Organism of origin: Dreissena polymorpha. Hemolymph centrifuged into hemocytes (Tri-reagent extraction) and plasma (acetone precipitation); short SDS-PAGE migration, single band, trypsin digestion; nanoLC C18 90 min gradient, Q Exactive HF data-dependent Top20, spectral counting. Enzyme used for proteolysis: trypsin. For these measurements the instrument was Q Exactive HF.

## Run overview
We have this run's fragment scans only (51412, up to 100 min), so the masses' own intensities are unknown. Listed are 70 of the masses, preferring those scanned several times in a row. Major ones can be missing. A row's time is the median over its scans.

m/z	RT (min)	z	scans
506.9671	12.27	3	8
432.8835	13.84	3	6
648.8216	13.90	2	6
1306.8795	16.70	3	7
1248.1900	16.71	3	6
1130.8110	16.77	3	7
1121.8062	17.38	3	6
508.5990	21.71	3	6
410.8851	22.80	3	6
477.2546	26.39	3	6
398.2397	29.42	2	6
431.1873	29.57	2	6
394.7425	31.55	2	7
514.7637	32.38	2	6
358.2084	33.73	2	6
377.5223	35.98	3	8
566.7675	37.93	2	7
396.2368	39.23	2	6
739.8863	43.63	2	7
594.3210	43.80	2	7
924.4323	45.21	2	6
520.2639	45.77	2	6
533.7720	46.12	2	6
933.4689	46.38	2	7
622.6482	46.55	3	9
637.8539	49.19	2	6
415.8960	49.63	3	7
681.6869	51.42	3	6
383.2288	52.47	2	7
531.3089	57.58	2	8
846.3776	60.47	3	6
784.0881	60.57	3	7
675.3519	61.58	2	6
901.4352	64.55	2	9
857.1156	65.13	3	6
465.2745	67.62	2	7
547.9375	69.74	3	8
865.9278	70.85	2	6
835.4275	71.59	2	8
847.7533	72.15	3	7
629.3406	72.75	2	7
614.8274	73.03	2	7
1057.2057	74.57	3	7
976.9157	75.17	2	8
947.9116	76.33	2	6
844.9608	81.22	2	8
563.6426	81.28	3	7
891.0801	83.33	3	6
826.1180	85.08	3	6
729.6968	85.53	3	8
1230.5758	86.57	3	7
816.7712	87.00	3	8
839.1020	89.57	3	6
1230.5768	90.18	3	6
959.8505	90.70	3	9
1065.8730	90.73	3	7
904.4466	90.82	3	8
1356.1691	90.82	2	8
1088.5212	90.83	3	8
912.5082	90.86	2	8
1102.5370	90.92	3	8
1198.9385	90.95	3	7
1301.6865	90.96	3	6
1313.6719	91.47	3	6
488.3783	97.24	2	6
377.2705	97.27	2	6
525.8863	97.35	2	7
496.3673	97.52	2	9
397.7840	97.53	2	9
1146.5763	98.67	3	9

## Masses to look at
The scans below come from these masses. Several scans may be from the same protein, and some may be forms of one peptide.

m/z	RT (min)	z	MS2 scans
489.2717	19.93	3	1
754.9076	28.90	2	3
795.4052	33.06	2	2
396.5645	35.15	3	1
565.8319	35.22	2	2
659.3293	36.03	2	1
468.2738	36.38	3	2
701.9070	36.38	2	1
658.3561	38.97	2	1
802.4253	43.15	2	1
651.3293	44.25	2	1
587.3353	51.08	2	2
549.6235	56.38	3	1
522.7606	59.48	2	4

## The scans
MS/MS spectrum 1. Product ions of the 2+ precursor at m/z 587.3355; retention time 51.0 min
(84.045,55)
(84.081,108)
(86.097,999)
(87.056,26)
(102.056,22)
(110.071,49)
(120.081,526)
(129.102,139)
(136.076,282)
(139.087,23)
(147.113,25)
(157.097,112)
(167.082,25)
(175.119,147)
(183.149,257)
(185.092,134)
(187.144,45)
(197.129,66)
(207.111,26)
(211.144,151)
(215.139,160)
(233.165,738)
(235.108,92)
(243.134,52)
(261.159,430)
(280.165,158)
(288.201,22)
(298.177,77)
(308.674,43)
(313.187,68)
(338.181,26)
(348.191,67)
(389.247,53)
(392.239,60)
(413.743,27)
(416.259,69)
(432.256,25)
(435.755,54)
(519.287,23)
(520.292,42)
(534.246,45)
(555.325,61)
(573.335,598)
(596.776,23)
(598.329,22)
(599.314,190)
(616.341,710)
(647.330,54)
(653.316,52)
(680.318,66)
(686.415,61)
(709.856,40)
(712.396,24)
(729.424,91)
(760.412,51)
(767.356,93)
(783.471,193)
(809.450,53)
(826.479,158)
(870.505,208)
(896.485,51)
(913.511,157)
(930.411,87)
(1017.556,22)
Annotated peaks: nothing assigned
Putative peptide: no reliable match

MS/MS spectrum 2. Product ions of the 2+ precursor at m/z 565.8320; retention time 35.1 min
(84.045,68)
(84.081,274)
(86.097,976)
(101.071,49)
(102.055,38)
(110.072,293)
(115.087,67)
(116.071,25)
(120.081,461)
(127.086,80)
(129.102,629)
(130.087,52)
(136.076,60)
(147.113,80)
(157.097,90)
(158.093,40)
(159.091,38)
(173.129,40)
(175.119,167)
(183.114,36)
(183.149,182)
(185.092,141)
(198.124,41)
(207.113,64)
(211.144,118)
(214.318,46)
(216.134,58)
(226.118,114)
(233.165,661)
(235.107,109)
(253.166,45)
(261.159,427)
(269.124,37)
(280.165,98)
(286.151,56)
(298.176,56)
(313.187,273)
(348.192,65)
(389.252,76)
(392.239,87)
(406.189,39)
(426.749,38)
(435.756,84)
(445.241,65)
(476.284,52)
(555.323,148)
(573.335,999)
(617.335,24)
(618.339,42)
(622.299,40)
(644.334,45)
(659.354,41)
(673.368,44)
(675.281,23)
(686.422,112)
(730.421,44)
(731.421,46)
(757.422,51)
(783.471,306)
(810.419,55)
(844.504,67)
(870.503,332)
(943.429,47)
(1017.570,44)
Annotated peaks: 147.113 is y1 +K, 389.252 is y4 +KGG, 476.284 is y5 +S, 573.335 is y6 +P, 686.422 is y7 +L, 783.471 is y8 +P, 392.239 is y8²⁺, 1017.570 is y10 +FS, 261.159 is b2 +IF, 348.192 is b3 +S, 445.241 is b4 +P, 870.503 is b8, 435.756 is b8²⁺, 129.102 is y1-H2O, 130.087 is y1-NH3, 555.323 is y6-H2O, 426.749 is b8-H2O²⁺, 233.165 is a2, 157.097 is internal SP-CO, 183.149 is internal PL-CO, 185.092 is internal SP, 198.124 is internal SK-H2O, 207.113 is internal FS-CO, 211.144 is internal PL, 216.134 is internal SK, 235.107 is internal FS, 280.165 is internal SPL-H2O, 298.176 is internal SPL, 313.187 is internal PSK, 84.081 is imm(K-NH3), 86.097 is imm(L/I), 120.081 is imm(F)
Putative peptide: IFSPLPSKGGK
Est. probability: 0.99

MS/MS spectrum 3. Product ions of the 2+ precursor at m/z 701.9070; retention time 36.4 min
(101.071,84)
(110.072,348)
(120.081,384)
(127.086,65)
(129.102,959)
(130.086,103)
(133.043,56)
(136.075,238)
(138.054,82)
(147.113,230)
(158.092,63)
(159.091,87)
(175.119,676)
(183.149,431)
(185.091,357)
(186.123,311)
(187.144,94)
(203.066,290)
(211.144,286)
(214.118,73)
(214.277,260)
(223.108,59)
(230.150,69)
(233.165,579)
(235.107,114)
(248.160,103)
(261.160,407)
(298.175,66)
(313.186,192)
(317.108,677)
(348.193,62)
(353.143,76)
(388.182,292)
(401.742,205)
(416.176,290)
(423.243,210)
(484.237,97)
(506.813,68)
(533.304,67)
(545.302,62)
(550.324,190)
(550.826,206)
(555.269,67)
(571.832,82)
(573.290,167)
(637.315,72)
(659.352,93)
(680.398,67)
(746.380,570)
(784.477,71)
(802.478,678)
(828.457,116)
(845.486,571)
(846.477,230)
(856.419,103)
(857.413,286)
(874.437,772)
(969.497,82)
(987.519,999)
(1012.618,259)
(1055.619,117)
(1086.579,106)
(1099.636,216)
Relative to scan 2, this peptide measures about 272.15 Da heavier. Shared peaks include scan 2's b2, b3 and y1. Moved by the same mass: that scan's y6 to 845.486 (y8 here), y8 to 1055.619 (y10 here).
Annotated peaks: 147.113 is y1 +K, 248.160 is y2 +T, 533.304 is y5 +GGK[+43.0058], 845.486 is y8 +PSK, 423.243 is y8²⁺, 1055.619 is y10 +PL, 571.832 is y11²⁺ +S, 261.160 is b2 +IF, 348.193 is b3 +S, 129.102 is y1-H2O, 130.086 is y1-NH3, 230.150 is y2-H2O, 828.457 is y8-NH3, 233.165 is a2, 298.175 is internal SPL, 313.186 is internal PSK, 120.081 is imm(F)
Putative peptide: IFSPLPSKGGK[+43.0058]TK
Est. probability: 0.70
Alternatives: IFSPLPSK[+43.0058]GGKTK [0.10]
The peaks do not settle the modification site.

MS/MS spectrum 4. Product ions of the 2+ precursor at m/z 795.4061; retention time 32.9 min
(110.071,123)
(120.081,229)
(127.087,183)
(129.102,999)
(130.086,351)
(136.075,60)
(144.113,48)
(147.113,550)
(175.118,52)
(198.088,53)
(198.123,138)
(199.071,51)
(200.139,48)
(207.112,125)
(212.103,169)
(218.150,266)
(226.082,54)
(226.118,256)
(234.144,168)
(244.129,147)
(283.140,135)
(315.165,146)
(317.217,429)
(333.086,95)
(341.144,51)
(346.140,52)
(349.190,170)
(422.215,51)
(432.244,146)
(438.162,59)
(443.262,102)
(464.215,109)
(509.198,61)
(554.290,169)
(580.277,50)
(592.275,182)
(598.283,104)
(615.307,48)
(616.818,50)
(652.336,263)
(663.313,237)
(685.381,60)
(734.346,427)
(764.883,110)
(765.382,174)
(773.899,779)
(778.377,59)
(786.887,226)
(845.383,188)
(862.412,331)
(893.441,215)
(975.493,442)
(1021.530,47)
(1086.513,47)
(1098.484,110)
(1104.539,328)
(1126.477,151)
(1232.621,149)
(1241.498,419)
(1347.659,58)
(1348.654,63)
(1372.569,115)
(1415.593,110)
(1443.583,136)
Annotated peaks: 147.113 is y1 +K, 317.217 is y3 +GL, 432.244 is y4 +D, 592.275 is y5 +C[+57.0215], 663.313 is y6 +A, 734.346 is y7 +A, 862.412 is y8 +Q, 975.493 is y9 +I, 1104.539 is y10 +E, 1232.621 is y11 +K, 616.818 is y11²⁺, 1347.659 is y12 +D, 615.307 is b5, 129.102 is y1-H2O, 130.086 is y1-NH3, 845.383 is y8-NH3, 1086.513 is y10-H2O, 226.118 is b2-NH3, 341.144 is b3-NH3, 598.283 is b5-NH3, 144.113 is a1, 786.887 is precursor-NH3²⁺, 244.129 is internal DK, 315.165 is internal ADK, 333.086 is internal C[+57.0215]DG, 1348.654 is y12+i
Putative peptide: K[+43.0058]ADKEIQAAC[+57.0215]DGLK
Est. probability: 0.60
Alternatives: KADK[+43.0058]EIQAAC[+57.0215]DGLK [0.20]; [+43.0058]-KADKEIQAAC[+57.0215]DGLK [0.10]
The peaks do not settle the modification site.

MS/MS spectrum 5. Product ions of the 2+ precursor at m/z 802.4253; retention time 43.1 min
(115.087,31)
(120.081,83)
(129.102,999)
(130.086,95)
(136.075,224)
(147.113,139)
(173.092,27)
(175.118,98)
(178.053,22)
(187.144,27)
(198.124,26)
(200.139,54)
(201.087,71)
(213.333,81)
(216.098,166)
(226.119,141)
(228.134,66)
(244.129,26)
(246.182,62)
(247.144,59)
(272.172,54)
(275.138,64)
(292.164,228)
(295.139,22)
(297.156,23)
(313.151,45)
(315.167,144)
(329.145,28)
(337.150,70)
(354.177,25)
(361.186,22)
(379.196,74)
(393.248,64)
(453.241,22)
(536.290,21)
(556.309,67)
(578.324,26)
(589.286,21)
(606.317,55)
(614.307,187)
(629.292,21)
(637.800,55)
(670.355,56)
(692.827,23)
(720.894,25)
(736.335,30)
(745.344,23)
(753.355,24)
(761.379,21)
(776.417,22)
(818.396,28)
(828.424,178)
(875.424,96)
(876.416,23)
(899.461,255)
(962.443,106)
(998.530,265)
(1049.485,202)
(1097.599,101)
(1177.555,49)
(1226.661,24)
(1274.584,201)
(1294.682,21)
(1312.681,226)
Annotated peaks: 147.113 is y1 +K, 246.182 is y2 +V, 393.248 is y3 +F, 556.309 is y4 +Y, 670.355 is y5 +N, 828.424 is y7 +GT, 899.461 is y8 +A, 998.530 is y9 +V, 1097.599 is y10 +V, 1312.681 is y12 +SQ, 720.894 is y13²⁺ +K, 292.164 is b2 +YK, 379.196 is b3 +S, 606.317 is b5 +QV, 776.417 is b7 +VA, 129.102 is y1-H2O, 130.086 is y1-NH3, 1294.682 is y12-H2O, 275.138 is b2-NH3, 361.186 is b3-H2O, 578.324 is a5, 228.134 is internal VAG, 297.156 is internal SQV-H2O, 315.167 is internal SQV, 120.081 is imm(F), 136.075 is imm(Y)
Putative peptide: YKSQVVAGTNYFVK
Est. probability: 0.99

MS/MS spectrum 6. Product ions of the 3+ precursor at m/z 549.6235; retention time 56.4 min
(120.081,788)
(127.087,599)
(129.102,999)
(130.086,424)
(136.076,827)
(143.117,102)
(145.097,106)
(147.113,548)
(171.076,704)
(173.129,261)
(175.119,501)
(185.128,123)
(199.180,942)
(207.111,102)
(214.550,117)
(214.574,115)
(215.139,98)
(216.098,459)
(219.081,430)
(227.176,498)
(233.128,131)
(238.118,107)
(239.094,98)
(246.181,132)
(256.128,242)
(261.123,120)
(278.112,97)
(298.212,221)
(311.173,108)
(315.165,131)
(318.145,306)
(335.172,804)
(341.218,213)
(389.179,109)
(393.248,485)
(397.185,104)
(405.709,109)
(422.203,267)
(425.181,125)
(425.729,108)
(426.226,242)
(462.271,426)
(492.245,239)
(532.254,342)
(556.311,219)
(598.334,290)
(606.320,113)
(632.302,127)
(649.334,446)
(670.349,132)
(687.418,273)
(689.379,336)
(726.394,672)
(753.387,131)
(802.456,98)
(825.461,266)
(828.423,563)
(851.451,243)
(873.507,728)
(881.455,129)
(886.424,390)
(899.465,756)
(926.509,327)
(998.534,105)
Compared with scan 5, the neutral mass is about 43.01 Da heavier. Shared peaks include scan 5's y1, y2, y3, y4, y5, y7, y8 and y9. Shifted by that mass: scan 5's b2 to 335.172, b3 to 422.203, b5 to 649.334.
Annotated peaks: 147.113 is y1 +K, 246.181 is y2 +V, 393.248 is y3 +F, 556.311 is y4 +Y, 670.349 is y5 +N, 828.423 is y7 +GT, 899.465 is y8 +A, 998.534 is y9 +V, 335.172 is b2 +YK[+43.0058], 422.203 is b3 +S, 649.334 is b5 +QV, 129.102 is y1-H2O, 130.086 is y1-NH3, 753.387 is y6-H2O, 405.709 is y7-H2O²⁺, 881.455 is y8-H2O, 318.145 is b2-NH3, 532.254 is b4-H2O, 632.302 is b5-NH3, 315.165 is internal SQV, 425.181 is internal NYF, 120.081 is imm(F), 136.076 is imm(Y)
Putative peptide: YK[+43.0058]SQVVAGTNYFVK
Est. probability: 0.85

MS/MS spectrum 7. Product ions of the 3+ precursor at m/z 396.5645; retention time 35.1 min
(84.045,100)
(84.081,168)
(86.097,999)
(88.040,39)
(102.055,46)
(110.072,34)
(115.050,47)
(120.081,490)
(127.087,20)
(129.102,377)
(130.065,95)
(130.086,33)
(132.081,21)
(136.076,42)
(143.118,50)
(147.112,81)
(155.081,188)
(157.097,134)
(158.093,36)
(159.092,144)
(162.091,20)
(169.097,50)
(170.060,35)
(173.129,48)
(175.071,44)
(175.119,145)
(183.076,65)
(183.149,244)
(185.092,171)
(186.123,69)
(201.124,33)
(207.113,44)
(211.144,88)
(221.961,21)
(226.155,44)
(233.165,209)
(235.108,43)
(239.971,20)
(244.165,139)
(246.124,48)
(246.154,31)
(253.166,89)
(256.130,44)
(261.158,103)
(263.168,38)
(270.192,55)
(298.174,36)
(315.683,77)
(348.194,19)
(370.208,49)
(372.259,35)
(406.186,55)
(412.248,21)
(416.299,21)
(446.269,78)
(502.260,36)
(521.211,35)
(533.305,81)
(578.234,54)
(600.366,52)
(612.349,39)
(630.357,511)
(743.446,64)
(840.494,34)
Relative to scan 2, the neutral mass is about 57.02 Da heavier. Shared peaks include scan 2's b2, b3 and y1. Moved by the same mass: that scan's y4 to 446.269, y5 to 533.305, y6 to 630.357, y7 to 743.446, y8 to 840.494.
Annotated peaks: 147.112 is y1 +K, 446.269 is y4 +K[+57.0215]GG, 533.305 is y5 +S, 630.357 is y6 +P, 315.683 is y6²⁺, 743.446 is y7 +L, 840.494 is y8 +P, 261.158 is b2 +IF, 348.194 is b3 +S, 129.102 is y1-H2O, 130.086 is y1-NH3, 186.123 is y2-H2O, 612.349 is y6-H2O, 233.165 is a2, 115.050 is internal GG, 157.097 is internal SP-CO, 183.149 is internal PL-CO, 185.092 is internal SP, 207.113 is internal FS-CO, 211.144 is internal PL, 235.108 is internal FS, 298.174 is internal SPL, 370.208 is internal PSK[+57.0215], 84.081 is imm(K-NH3), 86.097 is imm(L/I), 120.081 is imm(F)
Putative peptide: IFSPLPSK[+57.0215]GGK
Est. probability: 0.75

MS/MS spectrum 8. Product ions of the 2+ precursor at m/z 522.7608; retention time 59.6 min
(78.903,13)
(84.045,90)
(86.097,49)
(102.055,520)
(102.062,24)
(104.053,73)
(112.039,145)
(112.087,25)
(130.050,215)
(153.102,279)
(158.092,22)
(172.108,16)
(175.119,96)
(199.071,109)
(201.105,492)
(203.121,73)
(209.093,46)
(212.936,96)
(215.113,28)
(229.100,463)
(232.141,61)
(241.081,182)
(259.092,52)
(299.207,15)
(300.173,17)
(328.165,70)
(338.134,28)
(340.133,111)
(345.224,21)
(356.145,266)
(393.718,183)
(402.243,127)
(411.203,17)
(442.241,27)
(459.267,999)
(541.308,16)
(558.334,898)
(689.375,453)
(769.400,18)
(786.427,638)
Annotated peaks: 175.119 is y1 +R, 232.141 is y2 +G, 345.224 is y3 +L, 402.243 is y4 +G, 459.267 is y5 +G, 558.334 is y6 +V, 689.375 is y7 +M, 786.427 is y8 +P, 393.718 is y8²⁺, 130.050 is b1 +[+42.0106]-S, 259.092 is b2 +E, 356.145 is b3 +P, 158.092 is y1-NH3, 215.113 is y2-NH3, 442.241 is y5-NH3, 541.308 is y6-NH3, 769.400 is y8-NH3, 241.081 is b2-H2O, 338.134 is b3-H2O, 102.055 is a1, 201.105 is internal PM-CO, 229.100 is internal PM, 84.045 is imm(E-H2O), 86.097 is imm(L/I), 104.053 is imm(M), 112.087 is imm(R-NH3)
Putative peptide: [+42.0106]-SEPMVGGLGR
Est. probability: 0.99

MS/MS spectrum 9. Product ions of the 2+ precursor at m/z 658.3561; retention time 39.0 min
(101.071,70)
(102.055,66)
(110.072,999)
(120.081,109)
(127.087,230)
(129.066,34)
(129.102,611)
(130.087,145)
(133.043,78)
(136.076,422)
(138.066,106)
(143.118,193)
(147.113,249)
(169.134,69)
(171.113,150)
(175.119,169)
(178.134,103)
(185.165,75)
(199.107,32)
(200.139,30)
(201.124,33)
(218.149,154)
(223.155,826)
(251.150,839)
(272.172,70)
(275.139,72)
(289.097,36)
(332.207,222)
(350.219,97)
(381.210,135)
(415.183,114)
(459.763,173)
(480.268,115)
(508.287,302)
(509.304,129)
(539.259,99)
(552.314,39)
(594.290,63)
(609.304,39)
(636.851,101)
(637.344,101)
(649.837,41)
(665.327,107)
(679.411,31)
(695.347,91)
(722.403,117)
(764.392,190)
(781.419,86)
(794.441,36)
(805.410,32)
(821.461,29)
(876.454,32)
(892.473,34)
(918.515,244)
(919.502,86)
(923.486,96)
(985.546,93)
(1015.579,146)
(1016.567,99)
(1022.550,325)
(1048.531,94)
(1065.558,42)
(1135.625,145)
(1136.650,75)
Annotated peaks: nothing assigned
Putative peptide: no confident match

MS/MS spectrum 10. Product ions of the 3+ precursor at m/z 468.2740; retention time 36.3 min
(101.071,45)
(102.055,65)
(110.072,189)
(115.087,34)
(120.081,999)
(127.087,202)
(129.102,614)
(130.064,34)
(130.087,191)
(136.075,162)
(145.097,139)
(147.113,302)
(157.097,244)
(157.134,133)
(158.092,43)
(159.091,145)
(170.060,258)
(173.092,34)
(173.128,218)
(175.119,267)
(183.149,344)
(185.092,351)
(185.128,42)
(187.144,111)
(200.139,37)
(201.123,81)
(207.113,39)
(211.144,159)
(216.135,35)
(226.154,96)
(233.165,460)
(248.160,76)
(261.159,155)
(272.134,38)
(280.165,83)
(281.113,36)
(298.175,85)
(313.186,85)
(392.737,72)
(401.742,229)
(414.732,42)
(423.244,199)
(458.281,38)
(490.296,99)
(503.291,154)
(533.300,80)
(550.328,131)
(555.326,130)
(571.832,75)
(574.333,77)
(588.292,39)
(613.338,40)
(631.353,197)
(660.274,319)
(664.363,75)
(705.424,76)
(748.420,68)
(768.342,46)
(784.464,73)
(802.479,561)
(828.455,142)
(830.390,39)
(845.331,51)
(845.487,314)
Annotated peaks: 147.113 is y1 +K, 248.160 is y2 +T, 490.296 is y5 +GGK, 705.424 is y7 +SK, 802.479 is y8 +P, 401.742 is y8²⁺, 458.281 is y9²⁺ +L, 550.328 is y11²⁺ +SP, 157.097 is b1 +[+43.0058]-I, 130.087 is y1-NH3, 784.464 is y8-H2O, 392.737 is y8-H2O²⁺, 129.102 is a1, 280.165 is internal SPL-H2O, 298.175 is internal SPL, 313.186 is internal PSK, 555.326 is internal PSKGGK, 120.081 is imm(F)
Putative peptide: [+43.0058]-IFSPLPSKGGKTK
Est. probability: 0.60

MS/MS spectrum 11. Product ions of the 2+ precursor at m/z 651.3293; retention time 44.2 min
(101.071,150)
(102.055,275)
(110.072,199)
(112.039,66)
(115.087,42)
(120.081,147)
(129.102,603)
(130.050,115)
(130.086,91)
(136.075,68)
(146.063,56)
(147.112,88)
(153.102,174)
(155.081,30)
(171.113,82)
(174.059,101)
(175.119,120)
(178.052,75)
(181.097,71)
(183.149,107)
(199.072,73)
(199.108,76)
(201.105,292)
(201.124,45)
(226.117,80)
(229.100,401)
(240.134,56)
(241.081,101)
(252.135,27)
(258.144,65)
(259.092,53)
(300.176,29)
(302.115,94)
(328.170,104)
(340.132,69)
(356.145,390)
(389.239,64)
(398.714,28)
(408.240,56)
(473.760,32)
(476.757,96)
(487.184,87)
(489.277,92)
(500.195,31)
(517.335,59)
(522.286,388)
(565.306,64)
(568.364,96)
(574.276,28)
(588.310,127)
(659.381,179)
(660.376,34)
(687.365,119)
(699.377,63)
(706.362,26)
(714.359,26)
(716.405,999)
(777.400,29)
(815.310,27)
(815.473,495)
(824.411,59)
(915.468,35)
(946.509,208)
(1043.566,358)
Relative to scan 8, this peptide measures about 257.14 Da heavier. The peaks in common include scan 8's b1, b2 and b3. Moved by the same mass: scan 8's y2 to 489.277 (y4 here), y4 to 659.381 (y6 here), y5 to 716.405 (y7 here), y6 to 815.473 (y8 here), y7 to 946.509 (y9 here).
Annotated peaks: 147.112 is y1 +K, 489.277 is y4 +GRE, 659.381 is y6 +GL, 716.405 is y7 +G, 815.473 is y8 +V, 408.240 is y8²⁺, 946.509 is y9 +M, 473.760 is y9²⁺, 1043.566 is y10 +P, 522.286 is y10²⁺, 130.050 is b1 +[+42.0106]-S, 259.092 is b2 +E, 356.145 is b3 +P, 487.184 is b4 +M, 129.102 is y1-H2O, 130.086 is y1-NH3, 258.144 is y2-H2O, 699.377 is y7-NH3, 241.081 is b2-H2O, 102.055 is a1, 171.113 is internal GL, 201.105 is internal PM-CO, 229.100 is internal PM, 328.170 is internal PMV
Putative peptide: [+42.0106]-SEPMVGGLGREK
Est. probability: 0.99

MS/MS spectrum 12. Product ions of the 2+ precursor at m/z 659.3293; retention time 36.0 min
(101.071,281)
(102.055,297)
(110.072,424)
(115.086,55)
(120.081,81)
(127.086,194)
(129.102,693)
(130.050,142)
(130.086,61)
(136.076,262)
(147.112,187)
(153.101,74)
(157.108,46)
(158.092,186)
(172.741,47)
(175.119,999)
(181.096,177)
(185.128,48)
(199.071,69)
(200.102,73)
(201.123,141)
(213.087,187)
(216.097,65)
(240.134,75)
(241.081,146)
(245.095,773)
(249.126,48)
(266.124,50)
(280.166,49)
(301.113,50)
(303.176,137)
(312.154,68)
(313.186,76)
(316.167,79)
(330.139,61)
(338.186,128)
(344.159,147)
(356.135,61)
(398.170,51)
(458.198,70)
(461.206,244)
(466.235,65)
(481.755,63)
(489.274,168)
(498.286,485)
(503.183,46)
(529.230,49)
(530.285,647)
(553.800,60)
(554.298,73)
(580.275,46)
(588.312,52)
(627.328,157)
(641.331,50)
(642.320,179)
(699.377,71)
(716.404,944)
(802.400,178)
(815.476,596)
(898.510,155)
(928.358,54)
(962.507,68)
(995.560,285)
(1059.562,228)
Against scan 11, this peptide measures about 16.00 Da heavier. Shared peaks include that scan's b1, y1, y4, y7 and y8. Moved by the same mass, divided by the ion's charge: that scan's b4 to 503.183, y9 to 962.507, y9²⁺ to 481.755, y10 to 1059.562, y10²⁺ to 530.285.
Annotated peaks: 147.112 is y1 +K, 489.274 is y4 +GRE, 716.404 is y7 +GGL, 815.476 is y8 +V, 962.507 is y9 +M[+15.9949], 481.755 is y9²⁺, 1059.562 is y10 +P, 530.285 is y10²⁺, 130.050 is b1 +[+42.0106]-S, 503.183 is b4 +EPM[+15.9949], 129.102 is y1-H2O, 130.086 is y1-NH3, 699.377 is y7-NH3, 898.510 is y9-CH4SO, 995.560 is y10-CH4SO, 498.286 is y10-CH4SO²⁺, 241.081 is b2-H2O, 102.055 is a1, 627.328 is precursor-CH4SO²⁺
Putative peptide: [+42.0106]-SEPM[+15.9949]VGGLGREK
Est. probability: 0.99

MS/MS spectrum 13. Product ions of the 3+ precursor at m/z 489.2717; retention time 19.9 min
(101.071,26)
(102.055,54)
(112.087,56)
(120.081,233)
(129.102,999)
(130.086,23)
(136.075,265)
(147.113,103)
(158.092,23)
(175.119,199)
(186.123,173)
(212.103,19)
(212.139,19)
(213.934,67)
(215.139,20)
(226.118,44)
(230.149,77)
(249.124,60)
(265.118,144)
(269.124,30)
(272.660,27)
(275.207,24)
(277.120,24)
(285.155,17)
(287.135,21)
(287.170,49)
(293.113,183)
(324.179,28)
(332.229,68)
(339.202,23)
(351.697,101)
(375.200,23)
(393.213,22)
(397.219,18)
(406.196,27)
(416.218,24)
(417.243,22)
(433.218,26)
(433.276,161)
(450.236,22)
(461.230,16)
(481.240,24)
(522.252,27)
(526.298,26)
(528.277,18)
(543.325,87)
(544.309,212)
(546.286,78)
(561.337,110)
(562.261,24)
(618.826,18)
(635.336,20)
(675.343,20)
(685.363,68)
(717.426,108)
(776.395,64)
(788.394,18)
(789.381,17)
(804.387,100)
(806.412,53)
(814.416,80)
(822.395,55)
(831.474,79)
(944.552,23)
Annotated peaks: 147.113 is y1 +K, 275.207 is y2 +K, 332.229 is y3 +G, 433.276 is y4 +T, 561.337 is y5 +Q, 717.426 is y7 +GV, 831.474 is y8 +N, 944.552 is y9 +L, 618.826 is y11²⁺ +YE, 230.149 is b2 +TK, 393.213 is b3 +Y, 522.252 is b4 +E, 635.336 is b5 +L, 375.200 is b6²⁺ +N, 806.412 is b7 +G, 129.102 is y1-H2O, 130.086 is y1-NH3, 543.325 is y5-H2O, 544.309 is y5-NH3, 272.660 is y5-NH3²⁺, 212.139 is b2-H2O, 788.394 is b7-H2O, 789.381 is b7-NH3, 269.124 is internal QTG-H2O, 285.155 is internal LNG, 287.135 is internal QTG, 287.170 is internal TGK, 406.196 is internal YEL, 101.071 is imm(Q), 102.055 is imm(E), 136.075 is imm(Y)
Putative peptide: TKYELNGVQTGKK
Est. probability: 0.99

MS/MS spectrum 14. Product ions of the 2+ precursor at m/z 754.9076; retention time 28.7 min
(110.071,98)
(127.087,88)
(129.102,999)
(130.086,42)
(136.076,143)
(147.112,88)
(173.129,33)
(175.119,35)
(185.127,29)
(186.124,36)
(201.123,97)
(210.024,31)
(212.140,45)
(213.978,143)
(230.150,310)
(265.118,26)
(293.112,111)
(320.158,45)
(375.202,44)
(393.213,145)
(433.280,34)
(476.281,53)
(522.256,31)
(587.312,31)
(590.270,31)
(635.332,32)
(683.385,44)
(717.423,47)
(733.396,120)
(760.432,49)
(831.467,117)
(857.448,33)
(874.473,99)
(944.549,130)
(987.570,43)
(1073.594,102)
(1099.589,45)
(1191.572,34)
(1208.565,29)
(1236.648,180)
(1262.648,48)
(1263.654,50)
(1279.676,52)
Compared with scan 13, this peptide measures about 43.01 Da heavier. The peaks in common include that scan's b2, b3, b4, b5, b6²⁺ and y1. Shifted by that mass: scan 13's y4 to 476.281, y7 to 760.432, y8 to 874.473, y9 to 987.570.
Annotated peaks: 147.112 is y1 +K, 476.281 is y4 +TGK[+43.0058], 760.432 is y7 +GVQ, 874.473 is y8 +N, 987.570 is y9 +L, 1279.676 is y11 +YE, 230.150 is b2 +TK, 393.213 is b3 +Y, 522.256 is b4 +E, 635.332 is b5 +L, 375.202 is b6²⁺ +N, 129.102 is y1-H2O, 130.086 is y1-NH3, 587.312 is y5-NH3, 857.448 is y8-NH3, 1099.589 is y10-NH3, 1262.648 is y11-NH3, 212.140 is b2-H2O, 136.076 is imm(Y), 1263.654 is y11-NH3+i
Putative peptide: TKYELNGVQTGK[+43.0058]K
Est. probability: 0.70

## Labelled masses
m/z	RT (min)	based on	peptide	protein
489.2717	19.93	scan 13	TKYELNGVQTGKK	Cystatin domain-containing protein (A0A9D4CI23)
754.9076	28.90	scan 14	TKYELNGVQTGK[+43.0058]K (uncertain)	Cystatin domain-containing protein (A0A9D4CI23), if the peptide is right
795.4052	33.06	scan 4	K[+43.0058]ADKEIQAAC[+57.0215]DGLK (site uncertain)	Cystatin domain-containing protein (A0A9D4CI23)
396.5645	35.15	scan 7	IFSPLPSK[+57.0215]GGK (uncertain)	Cystatin domain-containing protein (A0A9D4CI23), if the peptide is right
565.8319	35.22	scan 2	IFSPLPSKGGK	Cystatin domain-containing protein (A0A9D4CI23)
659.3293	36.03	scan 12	[+42.0106]-SEPM[+15.9949]VGGLGREK	Cystatin domain-containing protein (A0A9D4CI23)
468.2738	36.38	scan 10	[+43.0058]-IFSPLPSKGGKTK (uncertain)	Cystatin domain-containing protein (A0A9D4CI23), if the peptide is right
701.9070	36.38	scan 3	IFSPLPSKGGK[+43.0058]TK (uncertain)	Cystatin domain-containing protein (A0A9D4CI23), if the peptide is right
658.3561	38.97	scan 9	no label	-
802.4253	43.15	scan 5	YKSQVVAGTNYFVK	Cystatin domain-containing protein (A0A9D4CI23)
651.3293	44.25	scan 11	[+42.0106]-SEPMVGGLGREK	Cystatin domain-containing protein (A0A9D4CI23)
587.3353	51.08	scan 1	no label	-
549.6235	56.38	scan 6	YK[+43.0058]SQVVAGTNYFVK	Cystatin domain-containing protein (A0A9D4CI23)
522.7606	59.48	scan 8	[+42.0106]-SEPMVGGLGR	Cystatin domain-containing protein (A0A9D4CI23)

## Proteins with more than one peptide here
- Scans 2, 4, 5, 6, 8, 11, 12 and 13: 6 peptides of Cystatin domain-containing protein (DPMN_051146, A0A9D4CI23). These scans cover residues 2-27, 47-60 and 74-97 of its 105 residues. Scans 3, 7, 10 and 14 may belong here too.